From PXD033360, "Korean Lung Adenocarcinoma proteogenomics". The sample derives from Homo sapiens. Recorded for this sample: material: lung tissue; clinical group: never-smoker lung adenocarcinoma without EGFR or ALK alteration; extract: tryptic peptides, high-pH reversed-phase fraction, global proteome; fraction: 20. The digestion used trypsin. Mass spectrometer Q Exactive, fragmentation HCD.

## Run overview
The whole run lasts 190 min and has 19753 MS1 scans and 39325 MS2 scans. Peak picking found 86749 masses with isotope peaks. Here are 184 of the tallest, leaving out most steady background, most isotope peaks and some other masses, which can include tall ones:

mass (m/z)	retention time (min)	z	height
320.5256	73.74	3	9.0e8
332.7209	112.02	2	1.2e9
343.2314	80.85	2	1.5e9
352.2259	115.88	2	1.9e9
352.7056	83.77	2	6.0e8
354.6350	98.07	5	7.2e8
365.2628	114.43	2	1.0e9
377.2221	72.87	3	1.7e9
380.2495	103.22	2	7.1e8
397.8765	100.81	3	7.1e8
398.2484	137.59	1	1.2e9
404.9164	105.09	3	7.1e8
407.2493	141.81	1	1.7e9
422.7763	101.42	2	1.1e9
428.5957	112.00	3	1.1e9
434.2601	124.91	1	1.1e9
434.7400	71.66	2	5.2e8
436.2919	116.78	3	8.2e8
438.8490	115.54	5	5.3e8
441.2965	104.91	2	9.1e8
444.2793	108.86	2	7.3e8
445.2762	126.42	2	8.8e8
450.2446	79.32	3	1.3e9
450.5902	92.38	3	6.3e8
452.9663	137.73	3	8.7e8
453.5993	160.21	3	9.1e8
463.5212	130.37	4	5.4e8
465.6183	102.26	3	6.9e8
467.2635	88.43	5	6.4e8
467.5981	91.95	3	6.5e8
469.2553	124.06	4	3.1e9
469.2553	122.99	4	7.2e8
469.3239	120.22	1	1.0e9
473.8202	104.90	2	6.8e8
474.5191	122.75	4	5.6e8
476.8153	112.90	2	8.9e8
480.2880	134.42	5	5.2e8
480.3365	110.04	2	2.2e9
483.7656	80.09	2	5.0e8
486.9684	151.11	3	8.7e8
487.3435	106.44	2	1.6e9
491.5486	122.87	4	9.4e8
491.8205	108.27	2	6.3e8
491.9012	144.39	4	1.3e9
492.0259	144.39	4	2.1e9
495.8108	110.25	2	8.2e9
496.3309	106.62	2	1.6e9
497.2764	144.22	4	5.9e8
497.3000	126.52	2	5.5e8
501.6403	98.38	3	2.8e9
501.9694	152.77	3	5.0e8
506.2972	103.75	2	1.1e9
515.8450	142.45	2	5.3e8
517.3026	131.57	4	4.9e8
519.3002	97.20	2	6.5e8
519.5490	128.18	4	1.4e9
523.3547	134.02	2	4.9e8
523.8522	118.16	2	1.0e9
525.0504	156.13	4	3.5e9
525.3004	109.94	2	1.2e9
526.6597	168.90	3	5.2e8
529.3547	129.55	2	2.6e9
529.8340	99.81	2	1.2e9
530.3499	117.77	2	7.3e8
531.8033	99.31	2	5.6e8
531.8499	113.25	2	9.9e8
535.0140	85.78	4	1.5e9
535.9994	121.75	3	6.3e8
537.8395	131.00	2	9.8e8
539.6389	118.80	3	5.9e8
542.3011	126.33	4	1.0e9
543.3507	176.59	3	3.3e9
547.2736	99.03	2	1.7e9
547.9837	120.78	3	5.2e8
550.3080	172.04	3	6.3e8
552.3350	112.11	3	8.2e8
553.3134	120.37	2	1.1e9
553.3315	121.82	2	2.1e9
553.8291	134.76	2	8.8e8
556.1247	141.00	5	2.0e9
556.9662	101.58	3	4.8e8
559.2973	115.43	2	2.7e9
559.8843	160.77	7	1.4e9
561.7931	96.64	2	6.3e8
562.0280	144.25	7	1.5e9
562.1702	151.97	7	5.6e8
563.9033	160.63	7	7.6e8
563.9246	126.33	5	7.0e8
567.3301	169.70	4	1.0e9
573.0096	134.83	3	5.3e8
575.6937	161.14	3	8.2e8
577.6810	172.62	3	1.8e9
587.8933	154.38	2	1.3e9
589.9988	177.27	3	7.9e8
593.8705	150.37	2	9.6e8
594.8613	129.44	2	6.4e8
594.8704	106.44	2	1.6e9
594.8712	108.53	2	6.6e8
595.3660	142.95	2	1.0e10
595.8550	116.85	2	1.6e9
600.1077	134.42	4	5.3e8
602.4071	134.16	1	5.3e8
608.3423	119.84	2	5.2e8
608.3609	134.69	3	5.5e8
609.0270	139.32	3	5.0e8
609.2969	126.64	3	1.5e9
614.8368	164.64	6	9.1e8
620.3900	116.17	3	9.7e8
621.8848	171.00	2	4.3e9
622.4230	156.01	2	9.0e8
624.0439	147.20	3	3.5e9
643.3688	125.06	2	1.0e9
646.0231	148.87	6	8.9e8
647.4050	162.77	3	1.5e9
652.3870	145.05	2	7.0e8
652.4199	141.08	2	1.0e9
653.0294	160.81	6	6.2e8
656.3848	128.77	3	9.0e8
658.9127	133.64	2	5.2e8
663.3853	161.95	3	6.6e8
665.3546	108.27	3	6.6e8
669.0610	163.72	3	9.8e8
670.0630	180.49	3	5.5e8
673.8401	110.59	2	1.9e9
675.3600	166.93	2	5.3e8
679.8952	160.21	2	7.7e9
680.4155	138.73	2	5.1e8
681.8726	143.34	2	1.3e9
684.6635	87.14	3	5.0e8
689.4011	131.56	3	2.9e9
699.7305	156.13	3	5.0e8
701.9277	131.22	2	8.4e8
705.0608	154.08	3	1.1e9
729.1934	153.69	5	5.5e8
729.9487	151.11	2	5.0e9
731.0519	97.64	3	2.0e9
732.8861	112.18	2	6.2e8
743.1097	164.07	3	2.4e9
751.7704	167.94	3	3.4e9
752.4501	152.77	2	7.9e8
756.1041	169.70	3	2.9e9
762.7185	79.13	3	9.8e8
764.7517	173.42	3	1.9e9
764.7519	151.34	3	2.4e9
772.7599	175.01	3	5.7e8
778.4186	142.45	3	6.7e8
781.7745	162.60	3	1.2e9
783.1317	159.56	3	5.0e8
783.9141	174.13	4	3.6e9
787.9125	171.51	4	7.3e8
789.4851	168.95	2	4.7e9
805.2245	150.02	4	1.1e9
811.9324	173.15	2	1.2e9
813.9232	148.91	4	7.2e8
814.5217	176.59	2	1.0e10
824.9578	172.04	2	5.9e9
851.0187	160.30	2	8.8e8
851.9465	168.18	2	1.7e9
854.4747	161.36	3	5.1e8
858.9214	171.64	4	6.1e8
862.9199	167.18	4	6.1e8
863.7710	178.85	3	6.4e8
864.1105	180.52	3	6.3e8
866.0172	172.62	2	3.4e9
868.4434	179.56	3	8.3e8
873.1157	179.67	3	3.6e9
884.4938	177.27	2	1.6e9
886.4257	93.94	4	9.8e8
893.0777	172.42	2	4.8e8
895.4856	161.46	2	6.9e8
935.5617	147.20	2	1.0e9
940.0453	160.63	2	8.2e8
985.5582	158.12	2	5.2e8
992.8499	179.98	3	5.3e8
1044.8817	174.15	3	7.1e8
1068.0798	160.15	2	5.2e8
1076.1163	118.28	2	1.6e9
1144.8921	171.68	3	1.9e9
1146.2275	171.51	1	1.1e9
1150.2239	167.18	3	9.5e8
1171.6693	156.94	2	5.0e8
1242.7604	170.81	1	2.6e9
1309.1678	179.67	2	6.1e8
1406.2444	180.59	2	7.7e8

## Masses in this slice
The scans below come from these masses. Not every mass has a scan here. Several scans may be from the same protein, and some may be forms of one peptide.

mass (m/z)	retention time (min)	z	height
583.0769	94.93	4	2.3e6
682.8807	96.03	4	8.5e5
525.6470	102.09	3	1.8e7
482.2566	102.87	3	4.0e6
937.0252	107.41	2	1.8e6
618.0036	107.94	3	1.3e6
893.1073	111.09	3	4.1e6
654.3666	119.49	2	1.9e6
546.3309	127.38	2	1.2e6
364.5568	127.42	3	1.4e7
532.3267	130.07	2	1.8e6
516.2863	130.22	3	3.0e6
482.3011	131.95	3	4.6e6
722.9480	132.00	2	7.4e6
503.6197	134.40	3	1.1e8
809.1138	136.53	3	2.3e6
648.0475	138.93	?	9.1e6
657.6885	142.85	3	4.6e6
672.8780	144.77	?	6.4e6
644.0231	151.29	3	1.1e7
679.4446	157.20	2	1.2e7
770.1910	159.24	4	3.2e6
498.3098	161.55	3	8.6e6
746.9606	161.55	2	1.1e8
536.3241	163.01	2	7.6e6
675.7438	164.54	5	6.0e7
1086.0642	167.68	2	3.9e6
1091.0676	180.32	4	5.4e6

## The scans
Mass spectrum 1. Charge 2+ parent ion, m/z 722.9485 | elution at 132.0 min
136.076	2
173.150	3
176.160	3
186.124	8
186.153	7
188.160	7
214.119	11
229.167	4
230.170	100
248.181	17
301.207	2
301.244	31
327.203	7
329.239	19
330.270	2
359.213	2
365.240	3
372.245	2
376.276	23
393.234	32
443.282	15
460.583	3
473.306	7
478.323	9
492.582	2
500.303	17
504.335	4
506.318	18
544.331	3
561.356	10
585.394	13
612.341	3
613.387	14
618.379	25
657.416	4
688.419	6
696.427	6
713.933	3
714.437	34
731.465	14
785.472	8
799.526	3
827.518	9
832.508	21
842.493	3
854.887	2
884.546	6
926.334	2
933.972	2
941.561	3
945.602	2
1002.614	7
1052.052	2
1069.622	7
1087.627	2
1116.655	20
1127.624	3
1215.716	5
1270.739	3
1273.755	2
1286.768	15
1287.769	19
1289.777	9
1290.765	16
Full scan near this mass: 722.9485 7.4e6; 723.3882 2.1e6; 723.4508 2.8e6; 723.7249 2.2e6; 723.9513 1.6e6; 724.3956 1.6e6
Peak annotations:
mz,ion
376.276,y1 +K[+229.1629]
504.335,y2 +Q
561.356,y3 +G
618.379,y4 +G
731.465,y5 +L
832.508,y6 +T
945.602,y7 +L
1002.614,y8 +G
1116.655,y9 +N
329.239,b1 +[+229.1629]-V
443.282,b2 +N
500.303,b3 +G
613.387,b4 +L
714.437,b5 +T
827.518,b6 +L
884.546,b7 +G
941.561,b8 +G
1069.622,b9 +Q
544.331,y3-NH3
696.427,b5-H2O
301.244,a1
585.394,a4
799.526,a6
230.170,whole tag
Likeliest peptide: [+229.1629]-VNGLTLGGQK[+229.1629] (almost certain, 99%)
From: Profilin-1 (PFN1, P07737)

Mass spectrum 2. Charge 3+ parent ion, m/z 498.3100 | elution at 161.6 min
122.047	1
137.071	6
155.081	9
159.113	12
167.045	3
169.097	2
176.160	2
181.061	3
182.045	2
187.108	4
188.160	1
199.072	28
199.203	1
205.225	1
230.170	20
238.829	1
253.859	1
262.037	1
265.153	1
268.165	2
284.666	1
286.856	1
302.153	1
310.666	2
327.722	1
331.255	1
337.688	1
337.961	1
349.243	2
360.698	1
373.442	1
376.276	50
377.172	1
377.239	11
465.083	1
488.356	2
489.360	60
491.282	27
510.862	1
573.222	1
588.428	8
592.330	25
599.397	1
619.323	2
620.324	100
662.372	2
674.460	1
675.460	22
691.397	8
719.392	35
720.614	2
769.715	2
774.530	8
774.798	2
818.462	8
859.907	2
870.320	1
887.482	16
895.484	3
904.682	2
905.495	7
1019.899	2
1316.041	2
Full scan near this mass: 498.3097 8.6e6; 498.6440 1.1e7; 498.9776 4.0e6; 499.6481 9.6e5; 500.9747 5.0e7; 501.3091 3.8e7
Peak annotations:
mz,ion
376.276,y1 +K[+229.1629]
489.360,y2 +L
588.428,y3 +V
675.460,y4 +S
774.530,y5 +V
377.239,b1 +[+229.1629]-F
491.282,b2 +N
620.324,b3 +E
719.392,b4 +V
818.462,b5 +V
905.495,b6 +S
887.482,b6-H2O
349.243,a1
592.330,a3
691.397,a4
159.113,internal VS-CO
169.097,internal VS-H2O
187.108,internal VS
230.170,whole tag
Likeliest peptide: [+229.1629]-FNEVVSVLK[+229.1629] (almost certain, 99%)
From: Unconventional myosin-VI (MYO6, Q9UM54)

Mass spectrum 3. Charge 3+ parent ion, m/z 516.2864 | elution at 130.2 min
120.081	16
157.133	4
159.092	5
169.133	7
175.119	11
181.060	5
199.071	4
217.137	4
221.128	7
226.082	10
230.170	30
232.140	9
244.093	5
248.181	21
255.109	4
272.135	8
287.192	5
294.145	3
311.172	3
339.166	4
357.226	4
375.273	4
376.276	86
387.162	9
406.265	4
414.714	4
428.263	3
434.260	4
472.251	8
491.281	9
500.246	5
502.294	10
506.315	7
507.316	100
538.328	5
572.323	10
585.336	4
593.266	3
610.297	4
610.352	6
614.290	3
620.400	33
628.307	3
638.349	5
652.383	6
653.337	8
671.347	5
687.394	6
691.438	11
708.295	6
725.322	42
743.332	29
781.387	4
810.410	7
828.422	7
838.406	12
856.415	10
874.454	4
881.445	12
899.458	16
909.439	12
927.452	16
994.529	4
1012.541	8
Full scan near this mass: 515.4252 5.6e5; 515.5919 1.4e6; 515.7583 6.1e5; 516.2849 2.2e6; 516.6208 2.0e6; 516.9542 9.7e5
Peak annotations:
mz,ion
376.276,y1 +K[+229.1629]
507.316,y2 +M
620.400,y3 +L
691.438,y4 +A
538.328,y7²⁺ +RDI
652.383,y9²⁺ +LD
244.093,b2 +EN
628.307,b5 +LDR
743.332,b6 +D
856.415,b7 +I
927.452,b8 +A
226.082,b2-H2O
339.166,b3-H2O
610.297,b5-H2O
725.322,b6-H2O
838.406,b7-H2O
909.439,b8-H2O
828.422,a7
899.458,a8
272.135,internal DR
387.162,internal DRD
500.246,internal LDRD
230.170,whole tag
Likeliest peptide: ENLDRDIALMK[+229.1629] (almost certain, 99%)
From: Prothrombin (F2, P00734)

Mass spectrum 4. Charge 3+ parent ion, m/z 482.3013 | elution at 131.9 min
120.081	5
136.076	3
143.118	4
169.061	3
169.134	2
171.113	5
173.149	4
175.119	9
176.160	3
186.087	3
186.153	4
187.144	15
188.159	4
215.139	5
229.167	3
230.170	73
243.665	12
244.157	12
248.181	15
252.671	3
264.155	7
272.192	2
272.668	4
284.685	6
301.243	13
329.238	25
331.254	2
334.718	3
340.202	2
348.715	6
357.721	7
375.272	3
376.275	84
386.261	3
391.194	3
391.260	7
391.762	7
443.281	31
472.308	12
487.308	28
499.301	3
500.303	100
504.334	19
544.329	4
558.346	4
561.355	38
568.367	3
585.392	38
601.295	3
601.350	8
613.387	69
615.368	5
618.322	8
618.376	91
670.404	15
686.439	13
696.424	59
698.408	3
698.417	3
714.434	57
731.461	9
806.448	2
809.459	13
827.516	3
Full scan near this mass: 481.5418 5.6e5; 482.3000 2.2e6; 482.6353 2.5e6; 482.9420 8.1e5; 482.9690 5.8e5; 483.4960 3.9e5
Same neutral mass as scan 1, at another charge and at about the same time. Shared peaks include that scan's b4, b5, b6, y1, y2, y3, y4 and y5.
Peak annotations:
mz,ion
376.275,y1 +K[+229.1629]
504.334,y2 +Q
252.671,y2²⁺
561.355,y3 +G
618.376,y4 +G
731.461,y5 +L
329.238,b1 +[+229.1629]-V
443.281,b2 +N
500.303,b3 +G
613.387,b4 +L
714.434,b5 +T
827.516,b6 +L
487.308,y2-NH3
244.157,y2-NH3²⁺
544.329,y3-NH3
272.668,y3-NH3²⁺
601.350,y4-NH3
357.721,y5-NH3²⁺
696.424,b5-H2O
301.243,a1
472.308,a3
585.392,a4
686.439,a5
143.118,internal GL-CO
171.113,internal GL
186.087,internal GQ
187.144,internal LT-CO
215.139,internal LT
230.170,whole tag
Likeliest peptide: [+229.1629]-VNGLTLGGQK[+229.1629] (almost certain, 99%)
From: Profilin-1 (PFN1, P07737)

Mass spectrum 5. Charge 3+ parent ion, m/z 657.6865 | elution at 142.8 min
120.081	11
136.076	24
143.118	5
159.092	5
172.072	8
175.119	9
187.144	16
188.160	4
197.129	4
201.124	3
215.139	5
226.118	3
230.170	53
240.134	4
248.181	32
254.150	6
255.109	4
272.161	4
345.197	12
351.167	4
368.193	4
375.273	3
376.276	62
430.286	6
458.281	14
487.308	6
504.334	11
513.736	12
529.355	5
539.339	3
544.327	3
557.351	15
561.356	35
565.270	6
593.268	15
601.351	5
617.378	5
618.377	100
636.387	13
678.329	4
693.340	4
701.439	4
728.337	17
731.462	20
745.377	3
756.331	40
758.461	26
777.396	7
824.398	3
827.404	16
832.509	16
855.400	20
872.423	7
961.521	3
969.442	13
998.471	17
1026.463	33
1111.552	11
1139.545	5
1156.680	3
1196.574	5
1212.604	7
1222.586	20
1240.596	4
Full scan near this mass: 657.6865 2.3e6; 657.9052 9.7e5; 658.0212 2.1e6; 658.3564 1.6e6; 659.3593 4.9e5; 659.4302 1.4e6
Relative to scan 1, this peptide measures about 526.16 Da heavier. The peaks in common include that scan's y1, y2, y3, y4, y5 and y6. Shifted by that mass: that scan's b1 to 855.400 (b7 here), b2 to 969.442 (b8 here), b3 to 1026.463 (b9 here), b4 to 1139.545 (b10 here), b5 to 1240.596 (b11 here).
Peak annotations:
mz,ion
376.276,y1 +K[+229.1629]
504.334,y2 +Q
561.356,y3 +G
618.377,y4 +G
731.462,y5 +L
832.509,y6 +T
593.268,b5
756.331,b6 +Y
855.400,b7 +V
969.442,b8 +N
1026.463,b9 +G
513.736,b9²⁺
1139.545,b10 +L
1240.596,b11 +T
487.308,y2-NH3
544.327,y3-NH3
601.351,y4-NH3
255.109,b2-NH3
1222.586,b11-H2O
565.270,a5
728.337,a6
827.404,a7
998.471,a9
1111.552,a10
1212.604,a11
172.072,internal NG
187.144,internal LT-CO
197.129,internal LT-H2O
215.139,internal LT
254.150,internal GLT-H2O
272.161,internal GLT
120.081,imm F
136.076,imm Y
230.170,whole tag
Likeliest peptide: DRSSFYVNGLTLGGQK[+229.1629] (almost certain, 99%)
From: Profilin-1 (PFN1, P07737)

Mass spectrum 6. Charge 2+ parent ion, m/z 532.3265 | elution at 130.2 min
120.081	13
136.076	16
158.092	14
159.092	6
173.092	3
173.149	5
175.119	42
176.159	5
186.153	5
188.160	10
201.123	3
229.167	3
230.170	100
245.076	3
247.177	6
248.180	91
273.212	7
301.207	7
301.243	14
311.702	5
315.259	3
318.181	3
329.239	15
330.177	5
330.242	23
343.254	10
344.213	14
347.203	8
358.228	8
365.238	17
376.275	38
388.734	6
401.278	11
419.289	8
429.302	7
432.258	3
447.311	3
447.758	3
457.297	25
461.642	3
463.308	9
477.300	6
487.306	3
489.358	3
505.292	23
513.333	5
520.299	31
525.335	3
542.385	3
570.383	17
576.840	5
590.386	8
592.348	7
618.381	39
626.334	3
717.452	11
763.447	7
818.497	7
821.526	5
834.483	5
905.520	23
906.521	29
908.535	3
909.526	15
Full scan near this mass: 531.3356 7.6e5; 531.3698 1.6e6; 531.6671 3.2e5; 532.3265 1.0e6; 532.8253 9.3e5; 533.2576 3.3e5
Peak annotations:
mz,ion
175.119,y1 +R
347.203,y3 +TA
763.447,y7
301.207,b1 +[+229.1629]-A
358.228,b2 +G
505.292,b3 +F
618.381,b4 +L
717.452,b5 +V
818.497,b6 +T
158.092,y1-NH3
330.177,y3-NH3
273.212,a1
477.300,a3
590.386,a4
318.181,internal GFL
120.081,imm F
230.170,whole tag
Likeliest peptide: [+229.1629]-AGFLVTAR (almost certain, 99%)
From: SH3 domain-containing YSC84-like protein 1 (SH3YL1, Q96HL8)

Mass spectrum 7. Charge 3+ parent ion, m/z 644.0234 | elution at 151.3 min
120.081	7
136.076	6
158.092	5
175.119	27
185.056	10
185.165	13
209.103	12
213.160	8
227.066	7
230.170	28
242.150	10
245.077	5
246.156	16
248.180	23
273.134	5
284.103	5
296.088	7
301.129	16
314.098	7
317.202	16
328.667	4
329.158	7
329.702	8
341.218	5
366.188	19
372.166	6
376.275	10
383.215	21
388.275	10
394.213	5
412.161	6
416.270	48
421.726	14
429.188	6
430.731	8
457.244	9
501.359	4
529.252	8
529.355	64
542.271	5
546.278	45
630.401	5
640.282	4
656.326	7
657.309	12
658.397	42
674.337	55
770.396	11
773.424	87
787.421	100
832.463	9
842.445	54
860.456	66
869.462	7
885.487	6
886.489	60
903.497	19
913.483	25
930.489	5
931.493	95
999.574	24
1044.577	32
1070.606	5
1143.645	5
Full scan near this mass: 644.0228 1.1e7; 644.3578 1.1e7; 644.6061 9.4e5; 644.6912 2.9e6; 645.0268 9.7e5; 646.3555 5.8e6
Peak annotations:
mz,ion
175.119,y1 +R
246.156,y2 +A
383.215,y3 +H
546.278,y4 +Y
674.337,y5 +Q
787.421,y6 +L
394.213,y6²⁺
886.489,y7 +V
999.574,y8 +L
1070.606,y9 +A
317.202,b1 +[+229.1629]-S
416.270,b2 +V
529.355,b3 +L
658.397,b4 +E
773.424,b5 +D
860.456,b6 +S
931.493,b7 +A
1044.577,b8 +L
1143.645,b9 +V
158.092,y1-NH3
366.188,y3-NH3
529.252,y4-NH3
657.309,y5-NH3
329.158,y5-NH3²⁺
770.396,y6-NH3
869.462,y7-NH3
842.445,b6-H2O
913.483,b7-H2O
388.275,a2
501.359,a3
630.401,a4
832.463,a6
903.497,a7
185.165,internal VL-CO
209.103,internal HA
213.160,internal VL
227.066,internal ED-H2O
242.150,internal LQ
245.077,internal ED
273.134,internal YH-CO
301.129,internal YH
341.218,internal VLQ
372.166,internal YHA
429.188,internal QYH
542.271,internal LQYH
136.076,imm Y
230.170,whole tag
Likeliest peptide: [+229.1629]-SVLEDSALVLQYHAR (almost certain, 99%)
From: Torsin-4A (TOR4A, Q9NXH8)

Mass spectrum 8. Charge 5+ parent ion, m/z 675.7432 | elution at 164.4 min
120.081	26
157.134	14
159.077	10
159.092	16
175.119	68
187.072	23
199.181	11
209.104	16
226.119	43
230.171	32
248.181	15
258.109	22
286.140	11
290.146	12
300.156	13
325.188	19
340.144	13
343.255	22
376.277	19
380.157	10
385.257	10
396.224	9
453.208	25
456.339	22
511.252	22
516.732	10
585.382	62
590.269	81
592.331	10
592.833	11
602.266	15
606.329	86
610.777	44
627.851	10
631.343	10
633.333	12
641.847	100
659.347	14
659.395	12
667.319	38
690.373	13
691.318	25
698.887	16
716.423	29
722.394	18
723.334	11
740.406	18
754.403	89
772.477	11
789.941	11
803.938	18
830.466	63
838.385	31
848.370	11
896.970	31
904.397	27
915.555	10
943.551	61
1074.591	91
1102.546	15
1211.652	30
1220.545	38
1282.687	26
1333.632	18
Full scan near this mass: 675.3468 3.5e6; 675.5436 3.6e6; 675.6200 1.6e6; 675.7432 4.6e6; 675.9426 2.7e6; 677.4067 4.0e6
Peak annotations:
mz,ion
175.119,y1 +R
290.146,y2 +D
453.208,y3 +Y
590.269,y4 +H
691.318,y5 +T
838.385,y6 +F
343.255,b1 +[+229.1629]-L
456.339,b2 +L
585.382,b3 +E
716.423,b4 +M
830.466,b5 +N
943.551,b6 +L
1074.591,b7 +M
1211.652,b8 +H
606.329,b8²⁺
1282.687,b9 +A
641.847,b9²⁺
690.373,b10²⁺ +P
754.403,b11²⁺ +Q
803.938,b12²⁺ +V
896.970,b14²⁺ +AD
1220.545,y10-CH4SO
1333.632,y11-CH4SO
633.333,b9-NH3²⁺
915.555,a6
159.077,internal AD-CO
187.072,internal AD
209.104,internal HA
226.119,internal PQ
258.109,internal ADA
286.140,internal VAD
300.156,internal DAI
325.188,internal PQV
340.144,internal MHA
396.224,internal APQV
511.252,internal PQVAD
120.081,imm F
230.171,whole tag
Likeliest peptide: [+229.1629]-LLEMNLMHAPQVADAILGNQM[+15.9949]FTHYDR as its M+1 isotope (highly likely, 95%)
From: Clathrin heavy chain 1 (CLTC, Q00610)

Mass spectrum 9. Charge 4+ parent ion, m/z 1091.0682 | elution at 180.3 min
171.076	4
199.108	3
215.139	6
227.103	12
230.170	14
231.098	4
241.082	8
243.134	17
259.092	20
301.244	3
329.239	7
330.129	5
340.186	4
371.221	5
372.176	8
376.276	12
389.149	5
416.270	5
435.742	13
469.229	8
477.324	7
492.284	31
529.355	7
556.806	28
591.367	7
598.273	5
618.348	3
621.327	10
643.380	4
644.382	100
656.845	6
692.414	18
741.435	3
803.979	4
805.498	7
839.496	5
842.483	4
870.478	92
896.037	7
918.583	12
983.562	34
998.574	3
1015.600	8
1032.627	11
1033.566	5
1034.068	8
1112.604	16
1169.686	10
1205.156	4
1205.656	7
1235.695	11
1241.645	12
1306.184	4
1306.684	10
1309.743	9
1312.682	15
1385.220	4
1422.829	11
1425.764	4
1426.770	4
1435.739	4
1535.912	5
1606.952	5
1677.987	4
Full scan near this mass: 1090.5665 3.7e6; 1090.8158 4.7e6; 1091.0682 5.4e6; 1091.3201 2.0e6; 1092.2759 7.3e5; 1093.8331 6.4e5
Peak annotations:
mz,ion
376.276,y1 +K[+229.1629]
477.324,y2 +T
591.367,y3 +N
692.414,y4 +T
805.498,y5 +I
918.583,y6 +L
1032.627,y7 +N
1169.686,y8 +H
329.239,b1 +[+229.1629]-V
416.270,b2 +S
529.355,b3 +L
644.382,b4 +D
741.435,b5 +P
870.478,b6 +E
983.562,b7 +L
1112.604,b8 +E
1241.645,b9 +E
1312.682,b10 +A
1425.764,b11 +L
1015.600,y7-NH3
1309.743,y10-CH4SO
1422.829,y11-CH4SO
1535.912,y12-CH4SO
1606.952,y13-CH4SO
1677.987,y14-CH4SO
301.244,a1
842.483,a6
199.108,internal PE-CO
215.139,internal LT
227.103,internal PE
231.098,internal TE
241.082,internal EE-H2O
243.134,internal EL
259.092,internal EE
330.129,internal EEA
340.186,internal PEL
372.176,internal ELE
389.149,internal LC[+57.0215]D
469.229,internal PELE
598.273,internal PELEE
230.170,whole tag
1426.770,b11+i
Likeliest peptide: [+229.1629]-VSLDPELEEALTSASDTELC[+57.0215]DLAAILGM[+15.9949]HNLITNTK[+229.1629] as its M+2 isotope (almost certain, 99%)
From: Tropomodulin-3 (TMOD3, Q9NYL9)

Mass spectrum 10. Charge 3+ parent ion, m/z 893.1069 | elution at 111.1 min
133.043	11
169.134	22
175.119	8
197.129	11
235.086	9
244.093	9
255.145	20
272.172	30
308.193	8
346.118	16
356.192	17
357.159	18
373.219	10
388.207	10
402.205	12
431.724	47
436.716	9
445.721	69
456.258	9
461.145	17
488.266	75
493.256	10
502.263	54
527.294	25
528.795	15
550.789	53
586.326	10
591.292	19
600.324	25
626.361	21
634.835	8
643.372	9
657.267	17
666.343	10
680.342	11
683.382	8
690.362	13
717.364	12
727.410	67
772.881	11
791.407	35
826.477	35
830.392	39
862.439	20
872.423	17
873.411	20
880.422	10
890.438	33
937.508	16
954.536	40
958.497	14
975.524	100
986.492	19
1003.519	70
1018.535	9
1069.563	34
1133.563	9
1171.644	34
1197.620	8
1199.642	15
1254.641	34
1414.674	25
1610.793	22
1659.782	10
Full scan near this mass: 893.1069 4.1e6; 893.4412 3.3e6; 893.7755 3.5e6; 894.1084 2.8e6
Peak annotations:
mz,ion
175.119,y1 +R
272.172,y2 +P
373.219,y3 +T
591.292,y5 +AM[+15.9949]
690.362,y6 +V
791.407,y7 +T
1018.535,y9 +QV
1133.563,y10 +D
643.372,b3 +[+229.1629]-RQE
402.205,b4²⁺ +C[+57.0215]
890.438,b5 +S
445.721,b5²⁺
1003.519,b6 +I
502.263,b6²⁺
550.789,b7²⁺ +P
1199.642,b8 +V
600.324,b8²⁺
680.342,b9²⁺ +C[+57.0215]
772.881,b11²⁺ +GQ
1659.782,b12 +D
830.392,b12²⁺
255.145,y2-NH3
356.192,y3-NH3
456.258,y4-CH4SO
527.294,y5-CH4SO
626.361,y6-CH4SO
727.410,y7-CH4SO
826.477,y8-CH4SO
954.536,y9-CH4SO
1069.563,y10-CH4SO
1197.620,y11-CH4SO
1254.641,y12-CH4SO
1414.674,y13-CH4SO
1610.793,y15-CH4SO
872.423,b5-H2O
873.411,b5-NH3
436.716,b5-H2O²⁺
986.492,b6-NH3
493.256,b6-H2O²⁺
862.439,a5
975.524,a6
1171.644,a8
169.134,internal PV-CO
197.129,internal PV
244.093,internal QD
346.118,internal C[+57.0215]GQ
357.159,internal PVC[+57.0215]
461.145,internal C[+57.0215]GQD
657.267,internal PVC[+57.0215]GQD
133.043,imm C(cam)
Likeliest peptide: [+229.1629]-RQEC[+57.0215]SIPVC[+57.0215]GQDQVTVAM[+15.9949]TPR (almost certain, 99%)
From: Prothrombin (F2, P00734)

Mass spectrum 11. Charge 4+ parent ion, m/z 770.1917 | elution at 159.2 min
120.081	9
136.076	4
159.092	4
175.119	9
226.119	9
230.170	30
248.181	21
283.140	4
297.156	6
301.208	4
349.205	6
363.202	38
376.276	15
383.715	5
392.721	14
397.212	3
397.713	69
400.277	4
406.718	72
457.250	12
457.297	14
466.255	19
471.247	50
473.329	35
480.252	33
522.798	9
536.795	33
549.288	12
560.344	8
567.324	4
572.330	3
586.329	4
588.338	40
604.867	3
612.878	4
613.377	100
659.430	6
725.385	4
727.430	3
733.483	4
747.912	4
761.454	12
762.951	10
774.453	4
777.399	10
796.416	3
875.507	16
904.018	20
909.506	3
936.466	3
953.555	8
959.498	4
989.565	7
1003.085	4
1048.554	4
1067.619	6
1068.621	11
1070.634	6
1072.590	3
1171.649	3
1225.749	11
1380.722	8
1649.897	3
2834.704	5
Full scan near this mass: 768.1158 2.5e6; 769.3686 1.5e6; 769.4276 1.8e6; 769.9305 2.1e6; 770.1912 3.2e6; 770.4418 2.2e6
Peak annotations:
mz,ion
376.276,y1 +K[+229.1629]
473.329,y2 +P
659.430,y4 +SV
774.453,y5 +D
1225.749,y9
613.377,y9²⁺
727.430,y11²⁺ +LD
762.951,y12²⁺ +A
875.507,y14²⁺ +PQ
904.018,y15²⁺ +G
953.555,y16²⁺ +V
1003.085,y17²⁺ +V
301.208,b1 +[+229.1629]-A
400.277,b2 +V
457.297,b3 +G
588.338,b4 +M
363.202,b5²⁺ +H
406.718,b6²⁺ +S
959.498,b7 +F
480.252,b7²⁺
1072.590,b8 +L
536.795,b8²⁺
1171.649,b9 +V
586.329,b9²⁺
604.867,y9-NH3²⁺
397.713,b6-H2O²⁺
471.247,b7-H2O²⁺
560.344,a4
226.119,internal PQ
283.140,internal GPQ
297.156,internal PQA
567.324,internal PVVRD
120.081,imm F
230.170,whole tag
Likeliest peptide: [+229.1629]-AVGMHSFLVVGPQALDPVVRDSVPK[+229.1629] as its M+1 isotope (almost certain, 99%)
From: Haloacid dehalogenase-like hydrolase domain-containing protein 3 (HDHD3, Q9BSH5)

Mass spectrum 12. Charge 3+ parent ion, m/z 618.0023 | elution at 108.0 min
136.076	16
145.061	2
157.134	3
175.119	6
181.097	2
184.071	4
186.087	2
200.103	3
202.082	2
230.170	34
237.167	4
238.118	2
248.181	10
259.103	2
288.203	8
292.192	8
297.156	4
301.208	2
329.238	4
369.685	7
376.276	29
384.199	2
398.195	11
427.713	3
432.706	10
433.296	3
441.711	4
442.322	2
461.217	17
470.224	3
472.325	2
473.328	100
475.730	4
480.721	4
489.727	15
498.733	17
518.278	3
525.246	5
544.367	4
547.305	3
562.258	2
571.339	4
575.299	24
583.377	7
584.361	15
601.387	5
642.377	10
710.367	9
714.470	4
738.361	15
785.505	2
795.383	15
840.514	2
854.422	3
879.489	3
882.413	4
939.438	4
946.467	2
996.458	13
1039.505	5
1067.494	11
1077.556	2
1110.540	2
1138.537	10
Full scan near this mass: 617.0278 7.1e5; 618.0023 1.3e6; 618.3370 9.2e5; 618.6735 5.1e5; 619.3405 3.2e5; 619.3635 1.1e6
Peak annotations:
mz,ion
376.276,y1 +K[+229.1629]
473.328,y2 +P
237.167,y2²⁺
601.387,y3 +Q
714.470,y4 +L
785.505,y5 +A
518.278,b4
575.299,b5 +G
738.361,b6 +Y
795.383,b7 +G
882.413,b8 +S
939.438,b9 +G
996.458,b10 +G
1067.494,b11 +A
1138.537,b12 +A
583.377,y3-H2O
584.361,y3-NH3
547.305,a5
710.367,a6
854.422,a8
1039.505,a11
1110.540,a12
145.061,internal SG
184.071,internal SGG-H2O
186.087,internal GGA
200.103,internal GAA
202.082,internal SGG
259.103,internal GSGG
136.076,imm Y
230.170,whole tag
Likeliest peptide: [+229.1629]-GSSGGYGSGGAALQPK[+229.1629] (almost certain, 99%)
From: WAS/WASL-interacting protein family member 2 (WIPF2, Q8TF74)

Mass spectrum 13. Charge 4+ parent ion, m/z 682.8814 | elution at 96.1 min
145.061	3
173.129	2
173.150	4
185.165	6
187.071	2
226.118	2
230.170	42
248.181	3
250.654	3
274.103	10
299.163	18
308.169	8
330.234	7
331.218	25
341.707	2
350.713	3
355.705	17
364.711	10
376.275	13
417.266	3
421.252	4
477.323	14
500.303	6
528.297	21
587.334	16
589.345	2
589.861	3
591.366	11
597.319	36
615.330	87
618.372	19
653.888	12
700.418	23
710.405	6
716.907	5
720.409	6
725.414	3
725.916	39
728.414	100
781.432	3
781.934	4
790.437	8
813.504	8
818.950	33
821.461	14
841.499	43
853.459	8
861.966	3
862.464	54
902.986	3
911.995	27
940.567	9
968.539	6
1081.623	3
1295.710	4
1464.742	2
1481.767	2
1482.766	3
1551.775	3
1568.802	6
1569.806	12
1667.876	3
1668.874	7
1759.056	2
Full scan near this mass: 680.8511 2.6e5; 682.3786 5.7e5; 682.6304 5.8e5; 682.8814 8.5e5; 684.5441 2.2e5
Peak annotations:
mz,ion
376.275,y1 +K[+229.1629]
477.323,y2 +T
591.366,y3 +N
720.409,y4 +E
821.461,y5 +T
589.861,y6²⁺ +K[+229.1629]
618.372,y7²⁺ +G
653.888,y8²⁺ +A
725.916,y10²⁺ +SG
790.437,y11²⁺ +E
818.950,y12²⁺ +G
862.464,y13²⁺ +S
911.995,y14²⁺ +V
968.539,y15²⁺ +I
716.907,y10-H2O²⁺
781.432,y11-H2O²⁺
853.459,y13-H2O²⁺
902.986,y14-H2O²⁺
528.297,b3-CH4SO
615.330,b4-CH4SO
728.414,b5-CH4SO
841.499,b6-CH4SO
940.567,b7-CH4SO
274.103,internal SGE
230.170,whole tag
781.934,y11-H2O²⁺+i
Likeliest peptide: [+229.1629]-M[+15.9949]SQSIIVSGESGAGK[+229.1629]TENTK[+229.1629] as its M+1 isotope (highly likely, 90%)
From: Unconventional myosin-VI (MYO6, Q9UM54)

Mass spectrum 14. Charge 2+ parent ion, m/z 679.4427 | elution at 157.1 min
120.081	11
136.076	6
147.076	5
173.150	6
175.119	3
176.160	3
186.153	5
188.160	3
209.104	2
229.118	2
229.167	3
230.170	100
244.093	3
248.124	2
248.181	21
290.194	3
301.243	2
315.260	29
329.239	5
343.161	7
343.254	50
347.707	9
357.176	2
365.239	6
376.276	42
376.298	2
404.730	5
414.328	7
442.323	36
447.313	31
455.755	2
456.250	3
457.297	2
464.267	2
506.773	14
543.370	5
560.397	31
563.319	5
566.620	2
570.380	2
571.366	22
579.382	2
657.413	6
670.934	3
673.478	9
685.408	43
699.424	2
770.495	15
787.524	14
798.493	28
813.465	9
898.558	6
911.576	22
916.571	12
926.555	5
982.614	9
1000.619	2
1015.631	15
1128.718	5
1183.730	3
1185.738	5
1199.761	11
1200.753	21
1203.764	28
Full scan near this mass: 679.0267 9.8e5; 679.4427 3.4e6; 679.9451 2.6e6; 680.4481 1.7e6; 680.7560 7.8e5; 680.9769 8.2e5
Peak annotations:
mz,ion
376.276,y1 +K[+229.1629]
447.313,y2 +A
560.397,y3 +L
673.478,y4 +I
787.524,y5 +N
916.571,y6 +E
1015.631,y7 +V
343.254,b1 +[+229.1629]-L
442.323,b2 +V
571.366,b3 +E
685.408,b4 +N
798.493,b5 +I
911.576,b6 +L
982.614,b7 +A
770.495,y5-NH3
898.558,y6-H2O
315.260,a1
414.328,a2
543.370,a3
657.413,a4
670.934,precursor-NH3²⁺
229.118,internal VE
244.093,internal EN
343.161,internal VEN
357.176,internal ENI
230.170,whole tag
Likeliest peptide: [+229.1629]-LVENILAK[+229.1629] (almost certain, 99%)
From: Phosphatidylinositol 3,4,5-trisphosphate-dependent Rac exchanger 1 protein (PREX1, Q8TCU6)

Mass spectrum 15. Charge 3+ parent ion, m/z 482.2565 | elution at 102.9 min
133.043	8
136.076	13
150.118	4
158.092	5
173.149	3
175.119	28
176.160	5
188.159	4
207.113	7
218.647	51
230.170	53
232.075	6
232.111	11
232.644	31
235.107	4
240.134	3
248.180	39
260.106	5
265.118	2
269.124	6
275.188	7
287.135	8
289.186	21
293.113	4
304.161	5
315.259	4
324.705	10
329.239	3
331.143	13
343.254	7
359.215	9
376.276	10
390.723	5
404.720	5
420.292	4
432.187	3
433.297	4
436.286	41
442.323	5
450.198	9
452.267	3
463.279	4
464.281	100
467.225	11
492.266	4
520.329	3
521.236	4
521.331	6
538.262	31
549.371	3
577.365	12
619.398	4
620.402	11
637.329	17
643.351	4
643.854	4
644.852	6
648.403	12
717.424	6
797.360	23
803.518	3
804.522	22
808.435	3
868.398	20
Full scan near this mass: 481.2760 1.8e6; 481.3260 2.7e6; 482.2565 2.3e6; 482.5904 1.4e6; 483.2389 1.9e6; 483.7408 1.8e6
Peak annotations:
mz,ion
175.119,y1 +R
304.161,y2 +E
467.225,y3 +Y
538.262,y4 +A
637.329,y5 +V
797.360,y6 +C[+57.0215]
868.398,y7 +A
464.281,b2 +[+229.1629]-PH
232.644,b2²⁺
577.365,b3 +L
289.186,b3²⁺
648.403,b4 +A
324.705,b4²⁺
808.435,b5 +C[+57.0215]
404.720,b5²⁺
158.092,y1-NH3
287.135,y2-NH3
450.198,y3-NH3
521.236,y4-NH3
436.286,a2
549.371,a3
207.113,internal AY-CO
232.075,internal AC[+57.0215]
232.111,internal C[+57.0215]V-CO
235.107,internal AY
260.106,internal C[+57.0215]V
265.118,internal YE-CO
293.113,internal YE
331.143,internal AC[+57.0215]V
133.043,imm C(cam)
136.076,imm Y
230.170,whole tag
Likeliest peptide: [+229.1629]-PHLAC[+57.0215]VAYER (almost certain, 99%)
From: Clathrin heavy chain 1 (CLTC, Q00610) (or a close relative)

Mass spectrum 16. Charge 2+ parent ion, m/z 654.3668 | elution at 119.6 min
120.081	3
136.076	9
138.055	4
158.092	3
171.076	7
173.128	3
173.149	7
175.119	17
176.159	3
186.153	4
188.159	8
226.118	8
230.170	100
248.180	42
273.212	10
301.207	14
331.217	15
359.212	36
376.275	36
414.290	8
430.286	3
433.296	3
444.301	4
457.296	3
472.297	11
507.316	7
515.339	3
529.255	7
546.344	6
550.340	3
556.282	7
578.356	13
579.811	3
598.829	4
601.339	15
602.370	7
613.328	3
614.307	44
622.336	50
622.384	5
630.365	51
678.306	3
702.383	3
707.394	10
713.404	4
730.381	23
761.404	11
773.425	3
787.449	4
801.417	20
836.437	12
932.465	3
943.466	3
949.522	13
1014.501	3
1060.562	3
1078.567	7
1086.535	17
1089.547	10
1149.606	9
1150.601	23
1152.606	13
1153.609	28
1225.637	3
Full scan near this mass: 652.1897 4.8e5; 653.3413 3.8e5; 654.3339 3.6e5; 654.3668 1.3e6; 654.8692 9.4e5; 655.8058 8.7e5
Peak annotations:
mz,ion
376.275,y1 +K[+229.1629]
507.316,y2 +M
578.356,y3 +A
707.394,y4 +E
836.437,y5 +E
949.522,y6 +I
359.212,b1 +[+229.1629]-E
472.297,b2 +I
601.339,b3 +E
730.381,b4 +E
801.417,b5 +A
932.465,b6 +M
331.217,a1
444.301,a2
702.383,a4
773.425,a5
230.170,whole tag
Likeliest peptide: [+229.1629]-EIEEAMK[+229.1629] (almost certain, 99%)
From: Serine/arginine-rich splicing factor 11 (SRSF11, Q05519)

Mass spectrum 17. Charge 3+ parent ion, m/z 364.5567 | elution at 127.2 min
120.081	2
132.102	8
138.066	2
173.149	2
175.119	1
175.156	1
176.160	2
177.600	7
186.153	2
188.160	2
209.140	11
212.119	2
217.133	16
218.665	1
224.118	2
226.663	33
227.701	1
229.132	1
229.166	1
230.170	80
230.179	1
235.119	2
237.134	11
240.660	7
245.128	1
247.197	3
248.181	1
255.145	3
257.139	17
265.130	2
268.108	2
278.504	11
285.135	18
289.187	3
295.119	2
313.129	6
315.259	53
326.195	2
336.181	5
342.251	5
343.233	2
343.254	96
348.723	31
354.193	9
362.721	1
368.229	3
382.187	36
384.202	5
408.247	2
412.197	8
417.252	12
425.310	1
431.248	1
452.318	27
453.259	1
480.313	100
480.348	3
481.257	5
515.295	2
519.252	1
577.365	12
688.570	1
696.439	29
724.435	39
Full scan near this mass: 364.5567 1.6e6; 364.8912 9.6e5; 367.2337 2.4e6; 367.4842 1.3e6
Peak annotations:
mz,ion
132.102,y1 +I
368.229,y3 +HV
515.295,y4 +F
343.254,b1 +[+229.1629]-L
480.313,b2 +H
240.660,b2²⁺
577.365,b3 +P
289.187,b3²⁺
724.435,b4 +F
362.721,b4²⁺
431.248,b5²⁺ +H
315.259,a1
452.318,a2
696.439,a4
209.140,internal HV-CO
217.133,internal PF-CO
235.119,internal HP
237.134,internal HV
245.128,internal PF
257.139,internal FH-CO
285.135,internal FH
382.187,internal HPF
384.202,internal FHV
481.257,internal PFHV
120.081,imm F
230.170,whole tag
Likeliest peptide: [+229.1629]-LHPFHVI (highly likely, 90%)
From: Large ribosomal subunit protein uL16 (RPL10, P27635) (or a close relative)

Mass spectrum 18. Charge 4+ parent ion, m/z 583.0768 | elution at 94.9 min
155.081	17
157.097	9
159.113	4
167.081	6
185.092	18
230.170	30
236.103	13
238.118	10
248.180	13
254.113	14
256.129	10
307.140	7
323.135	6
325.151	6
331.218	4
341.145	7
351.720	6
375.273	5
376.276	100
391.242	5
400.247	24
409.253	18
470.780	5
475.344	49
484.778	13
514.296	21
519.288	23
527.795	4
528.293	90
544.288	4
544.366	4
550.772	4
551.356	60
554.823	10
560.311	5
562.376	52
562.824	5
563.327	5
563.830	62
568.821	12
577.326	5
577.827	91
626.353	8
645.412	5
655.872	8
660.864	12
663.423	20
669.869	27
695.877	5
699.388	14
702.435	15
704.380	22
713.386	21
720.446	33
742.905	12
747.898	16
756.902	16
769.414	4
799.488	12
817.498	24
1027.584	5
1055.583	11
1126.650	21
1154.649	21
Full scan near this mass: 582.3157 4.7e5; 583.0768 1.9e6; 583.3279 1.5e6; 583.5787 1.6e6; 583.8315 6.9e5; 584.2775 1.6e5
Peak annotations:
mz,ion
376.276,y1 +K[+229.1629]
475.344,y2 +V
562.376,y3 +S
663.423,y4 +T
720.446,y5 +G
817.498,y6 +P
409.253,y6²⁺
331.218,b1 +[+229.1629]-T
484.778,b8²⁺
1055.583,b9 +S
528.293,b9²⁺
1154.649,b10 +V
577.827,b10²⁺
626.353,b11²⁺ +P
669.869,b12²⁺ +S
713.386,b13²⁺ +S
756.902,b14²⁺ +S
544.366,y3-H2O
645.412,y4-H2O
702.435,y5-H2O
351.720,y5-H2O²⁺
799.488,y6-H2O
400.247,y6-H2O²⁺
519.288,b9-H2O²⁺
568.821,b10-H2O²⁺
660.864,b12-H2O²⁺
704.380,b13-H2O²⁺
747.898,b14-H2O²⁺
1027.584,a9
1126.650,a10
155.081,internal GP
157.097,internal PS-CO
167.081,internal PS-H2O
185.092,internal PS
238.118,internal PAS-H2O
256.129,internal PAS
230.170,whole tag
Likeliest peptide: [+229.1629]-TQGR[+14.0157]GGPASVPSSSPGTSVK[+229.1629] (more likely than not, 65%); alternatively something else (less likely, 35%)
From: Cytoplasmic dynein 1 light intermediate chain 2 (DYNC1LI2, O43237), if the peptide is right

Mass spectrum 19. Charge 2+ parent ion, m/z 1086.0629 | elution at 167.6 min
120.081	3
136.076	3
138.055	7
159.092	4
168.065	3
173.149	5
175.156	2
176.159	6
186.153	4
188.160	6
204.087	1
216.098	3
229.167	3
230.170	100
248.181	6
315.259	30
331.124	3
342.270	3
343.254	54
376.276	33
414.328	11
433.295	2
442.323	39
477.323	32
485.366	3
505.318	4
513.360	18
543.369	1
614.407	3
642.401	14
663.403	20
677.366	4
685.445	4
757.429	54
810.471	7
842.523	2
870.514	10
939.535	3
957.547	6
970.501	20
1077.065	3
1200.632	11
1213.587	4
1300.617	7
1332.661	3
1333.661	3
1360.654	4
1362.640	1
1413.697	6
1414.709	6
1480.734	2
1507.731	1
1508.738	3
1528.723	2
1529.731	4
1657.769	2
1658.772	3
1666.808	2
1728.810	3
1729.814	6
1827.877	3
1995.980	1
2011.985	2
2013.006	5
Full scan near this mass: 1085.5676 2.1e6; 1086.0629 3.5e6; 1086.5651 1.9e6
Peak annotations: no ion series assigned
Likeliest peptide: no peptide assigned

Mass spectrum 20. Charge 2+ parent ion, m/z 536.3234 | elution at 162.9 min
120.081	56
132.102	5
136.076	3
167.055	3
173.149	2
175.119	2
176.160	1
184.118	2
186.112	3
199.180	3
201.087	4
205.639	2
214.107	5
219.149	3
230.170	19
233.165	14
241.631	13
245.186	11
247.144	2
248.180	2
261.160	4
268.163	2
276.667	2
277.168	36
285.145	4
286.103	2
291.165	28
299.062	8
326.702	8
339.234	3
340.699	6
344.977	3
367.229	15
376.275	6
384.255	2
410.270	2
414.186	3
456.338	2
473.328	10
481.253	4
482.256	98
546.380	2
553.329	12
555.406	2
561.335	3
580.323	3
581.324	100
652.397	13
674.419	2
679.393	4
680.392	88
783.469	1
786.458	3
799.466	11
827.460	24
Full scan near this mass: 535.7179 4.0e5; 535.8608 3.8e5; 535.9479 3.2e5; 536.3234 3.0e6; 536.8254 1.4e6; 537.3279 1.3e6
Peak annotations:
mz,ion
132.102,y1 +I
245.186,y2 +L
367.229,b1 +[+229.1629]-H
482.256,b2 +D
581.324,b3 +V
680.392,b4 +V
340.699,b4²⁺
827.460,b5 +F
339.234,a1
553.329,a3
652.397,a4
799.466,a5
219.149,internal VF-CO
233.165,internal FL-CO
247.144,internal VF
261.160,internal FL
120.081,imm F
230.170,whole tag
Likeliest peptide: [+229.1629]-HDVVFLI (highly likely, 90%); alternatively [+229.1629]-HDVVFLL (less likely, 10%)
The sequence fits with Ile and with Leu.
From: Clathrin heavy chain 1 (CLTC, Q00610) (or a close relative)

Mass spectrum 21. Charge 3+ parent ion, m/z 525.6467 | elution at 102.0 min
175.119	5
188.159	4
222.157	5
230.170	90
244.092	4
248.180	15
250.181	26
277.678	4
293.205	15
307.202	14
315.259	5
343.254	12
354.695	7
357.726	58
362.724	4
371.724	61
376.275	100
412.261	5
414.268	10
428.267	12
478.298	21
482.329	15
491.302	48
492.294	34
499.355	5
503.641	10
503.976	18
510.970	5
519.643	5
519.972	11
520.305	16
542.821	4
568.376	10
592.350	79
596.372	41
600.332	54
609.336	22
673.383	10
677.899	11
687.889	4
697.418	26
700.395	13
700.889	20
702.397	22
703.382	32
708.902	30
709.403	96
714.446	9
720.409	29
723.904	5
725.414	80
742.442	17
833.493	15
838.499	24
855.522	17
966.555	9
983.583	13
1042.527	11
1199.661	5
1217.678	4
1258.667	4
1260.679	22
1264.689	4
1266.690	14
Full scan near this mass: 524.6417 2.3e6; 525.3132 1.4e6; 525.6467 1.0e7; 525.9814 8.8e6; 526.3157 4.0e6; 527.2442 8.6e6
Peak annotations:
mz,ion
376.275,y1 +K[+229.1629]
491.302,y2 +D
592.350,y3 +T
720.409,y4 +Q
833.493,y5 +L
343.254,b1 +[+229.1629]-L
499.355,b2 +R
250.181,b2²⁺
307.202,b3²⁺ +N
742.442,b4 +E
371.724,b4²⁺
855.522,b5 +L
428.267,b5²⁺
983.583,b6 +Q
492.294,b6²⁺
542.821,b7²⁺ +T
1199.661,b8 +D
600.332,b8²⁺
702.397,y4-H2O
703.382,y4-NH3
482.329,b2-NH3
596.372,b3-NH3
725.414,b4-NH3
838.499,b5-NH3
966.555,b6-NH3
315.259,a1
714.446,a4
519.643,precursor-H2O³⁺
519.972,precursor-NH3³⁺
244.092,internal NE
230.170,whole tag
520.305,precursor-NH3³⁺+i
Likeliest peptide: [+229.1629]-LRNELQTDK[+229.1629] (almost certain, 99%)
From: Damage-control phosphatase ARMT1 (ARMT1, Q9H993)

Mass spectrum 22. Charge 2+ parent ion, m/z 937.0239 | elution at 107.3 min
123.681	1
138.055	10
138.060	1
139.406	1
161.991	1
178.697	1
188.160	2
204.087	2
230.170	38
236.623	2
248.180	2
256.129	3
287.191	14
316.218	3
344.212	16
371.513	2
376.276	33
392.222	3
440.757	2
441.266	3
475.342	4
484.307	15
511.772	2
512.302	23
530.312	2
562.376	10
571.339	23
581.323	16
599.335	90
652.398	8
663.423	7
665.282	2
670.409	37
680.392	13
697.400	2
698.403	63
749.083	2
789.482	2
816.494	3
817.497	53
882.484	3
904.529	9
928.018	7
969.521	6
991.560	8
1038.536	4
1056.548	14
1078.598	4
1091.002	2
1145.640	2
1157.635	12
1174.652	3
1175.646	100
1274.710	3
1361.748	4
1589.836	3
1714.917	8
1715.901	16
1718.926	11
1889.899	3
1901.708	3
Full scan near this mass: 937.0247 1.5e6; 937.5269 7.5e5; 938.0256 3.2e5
Peak annotations:
mz,ion
376.276,y1 +K[+229.1629]
475.342,y2 +V
562.376,y3 +S
663.423,y4 +T
817.497,y6 +PG
904.529,y7 +S
991.560,y8 +S
1078.598,y9 +S
1175.646,y10 +P
1274.710,y11 +V
1361.748,y12 +S
287.191,b1 +[+229.1629]-G
344.212,b2 +G
441.266,b3 +P
512.302,b4 +A
599.335,b5 +S
698.403,b6 +V
882.484,b8 +PS
969.521,b9 +S
1056.548,b10 +S
1157.635,y10-H2O
581.323,b5-H2O
680.392,b6-H2O
1038.536,b10-H2O
316.218,a2
484.307,a4
571.339,a5
670.409,a6
928.018,precursor-H2O²⁺
256.129,internal PAS
230.170,whole tag
Likeliest peptide: [+229.1629]-GGPASVPSSSPGTSVK[+229.1629] (almost certain, 99%)
From: Cytoplasmic dynein 1 light intermediate chain 2 (DYNC1LI2, O43237)

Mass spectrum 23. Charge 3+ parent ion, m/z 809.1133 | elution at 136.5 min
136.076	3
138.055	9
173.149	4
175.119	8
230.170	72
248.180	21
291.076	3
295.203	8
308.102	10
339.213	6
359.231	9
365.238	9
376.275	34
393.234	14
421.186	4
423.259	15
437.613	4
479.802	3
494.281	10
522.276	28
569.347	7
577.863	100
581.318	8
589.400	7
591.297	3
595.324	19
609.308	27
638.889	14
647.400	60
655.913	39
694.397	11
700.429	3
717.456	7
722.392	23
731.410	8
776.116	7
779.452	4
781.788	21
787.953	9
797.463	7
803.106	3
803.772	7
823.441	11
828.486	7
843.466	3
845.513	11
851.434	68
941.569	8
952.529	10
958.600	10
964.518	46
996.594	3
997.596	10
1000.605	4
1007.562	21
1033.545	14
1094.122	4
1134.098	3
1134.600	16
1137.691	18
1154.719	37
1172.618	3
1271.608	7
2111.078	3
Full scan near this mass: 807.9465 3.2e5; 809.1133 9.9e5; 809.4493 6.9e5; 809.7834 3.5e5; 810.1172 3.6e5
Peak annotations:
mz,ion
376.275,y1 +K[+229.1629]
589.400,y3 +GR
295.203,y3²⁺
717.456,y4 +Q
359.231,y4²⁺
845.513,y5 +Q
423.259,y5²⁺
958.600,y6 +L
479.802,y6²⁺
1154.719,y8 +PV
577.863,y8²⁺
655.913,y9²⁺ +R
731.410,y10²⁺ +C[+47.9847]
787.953,y11²⁺ +L
952.529,y14²⁺ +SLE
393.234,b1 +[+229.1629]-Y
522.276,b2 +E
609.308,b3 +S
722.392,b4 +L
851.434,b5 +E
964.518,b6 +L
1271.608,b8 +C[+47.9847]R
700.429,y4-NH3
828.486,y5-NH3
941.569,y6-NH3
1137.691,y8-NH3
569.347,y8-NH3²⁺
647.400,y9-NH3²⁺
843.466,y12-H2O²⁺
591.297,b3-H2O
365.238,a1
494.281,a2
581.318,a3
694.397,a4
823.441,a5
803.106,precursor-H2O³⁺
308.102,internal C[+47.9847]R
421.186,internal LC[+47.9847]R
136.076,imm Y
230.170,whole tag
Likeliest peptide: [+229.1629]-YESLELC[+47.9847]RPVLQQGRK[+229.1629] (highly likely, 90%)
From: Clathrin heavy chain 1 (CLTC, Q00610)

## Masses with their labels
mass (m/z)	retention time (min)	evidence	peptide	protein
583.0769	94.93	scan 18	[+229.1629]-TQGR[+14.0157]GGPASVPSSSPGTSVK[+229.1629] (uncertain)	DYNC1LI2, if the peptide is right
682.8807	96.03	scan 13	[+229.1629]-M[+15.9949]SQSIIVSGESGAGK[+229.1629]TENTK[+229.1629] as its M+1 isotope	MYO6
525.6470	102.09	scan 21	[+229.1629]-LRNELQTDK[+229.1629]	ARMT1
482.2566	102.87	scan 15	[+229.1629]-PHLAC[+57.0215]VAYER	CLTC (or a close relative)
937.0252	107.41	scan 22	[+229.1629]-GGPASVPSSSPGTSVK[+229.1629]	DYNC1LI2
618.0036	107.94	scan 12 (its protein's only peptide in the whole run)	[+229.1629]-GSSGGYGSGGAALQPK[+229.1629]	WIPF2 (rests on one peptide)
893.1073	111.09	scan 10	[+229.1629]-RQEC[+57.0215]SIPVC[+57.0215]GQDQVTVAM[+15.9949]TPR	F2
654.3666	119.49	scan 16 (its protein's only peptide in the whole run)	[+229.1629]-EIEEAMK[+229.1629]	SRSF11 (rests on one peptide)
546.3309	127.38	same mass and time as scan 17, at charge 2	[+229.1629]-LHPFHVI	RPL10 (or a close relative)
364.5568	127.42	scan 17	[+229.1629]-LHPFHVI	RPL10 (or a close relative)
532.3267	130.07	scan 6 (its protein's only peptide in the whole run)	[+229.1629]-AGFLVTAR	SH3YL1 (rests on one peptide)
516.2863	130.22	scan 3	ENLDRDIALMK[+229.1629]	F2
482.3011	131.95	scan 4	[+229.1629]-VNGLTLGGQK[+229.1629]	PFN1
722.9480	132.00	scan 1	[+229.1629]-VNGLTLGGQK[+229.1629]	PFN1
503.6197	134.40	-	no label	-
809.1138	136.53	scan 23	[+229.1629]-YESLELC[+47.9847]RPVLQQGRK[+229.1629]	CLTC
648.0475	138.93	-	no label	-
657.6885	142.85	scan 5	DRSSFYVNGLTLGGQK[+229.1629]	PFN1
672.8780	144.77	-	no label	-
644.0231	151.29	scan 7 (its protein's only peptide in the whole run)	[+229.1629]-SVLEDSALVLQYHAR	TOR4A (rests on one peptide)
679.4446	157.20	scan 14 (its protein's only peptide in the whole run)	[+229.1629]-LVENILAK[+229.1629]	PREX1 (rests on one peptide)
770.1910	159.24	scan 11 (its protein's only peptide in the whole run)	[+229.1629]-AVGMHSFLVVGPQALDPVVRDSVPK[+229.1629] as its M+1 isotope	HDHD3 (rests on one peptide)
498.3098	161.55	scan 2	[+229.1629]-FNEVVSVLK[+229.1629]	MYO6
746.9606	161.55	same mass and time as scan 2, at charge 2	[+229.1629]-FNEVVSVLK[+229.1629]	MYO6
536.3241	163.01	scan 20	[+229.1629]-HDVVFLI	CLTC (or a close relative)
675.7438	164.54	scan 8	[+229.1629]-LLEMNLMHAPQVADAILGNQM[+15.9949]FTHYDR as its M+1 isotope	CLTC
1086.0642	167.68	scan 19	no label	-
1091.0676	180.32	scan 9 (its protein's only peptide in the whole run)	[+229.1629]-VSLDPELEEALTSASDTELC[+57.0215]DLAAILGM[+15.9949]HNLITNTK[+229.1629] as its M+2 isotope	TMOD3 (rests on one peptide)

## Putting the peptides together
- Scans 1, 4 and 5: 2 peptides of Profilin-1 (PFN1, P07737). These scans cover residues 55-70 of its 140 residues.
- Scans 2 and 13: 2 peptides of Unconventional myosin-VI (MYO6, Q9UM54). These scans cover residues 143-162 and 853-861 of its 1294 residues.
- Scans 3 and 10: 2 peptides of Prothrombin (F2, P00734). These scans cover residues 178-198 and 457-467 of its 622 residues.
- Scans 8, 15, 20 and 23: 4 peptides of Clathrin heavy chain 1 (CLTC, Q00610). These scans cover residues 270-276, 430-445, 584-610 and 914-923 of its 1675 residues. 2 of the peptides could also come from a close relative.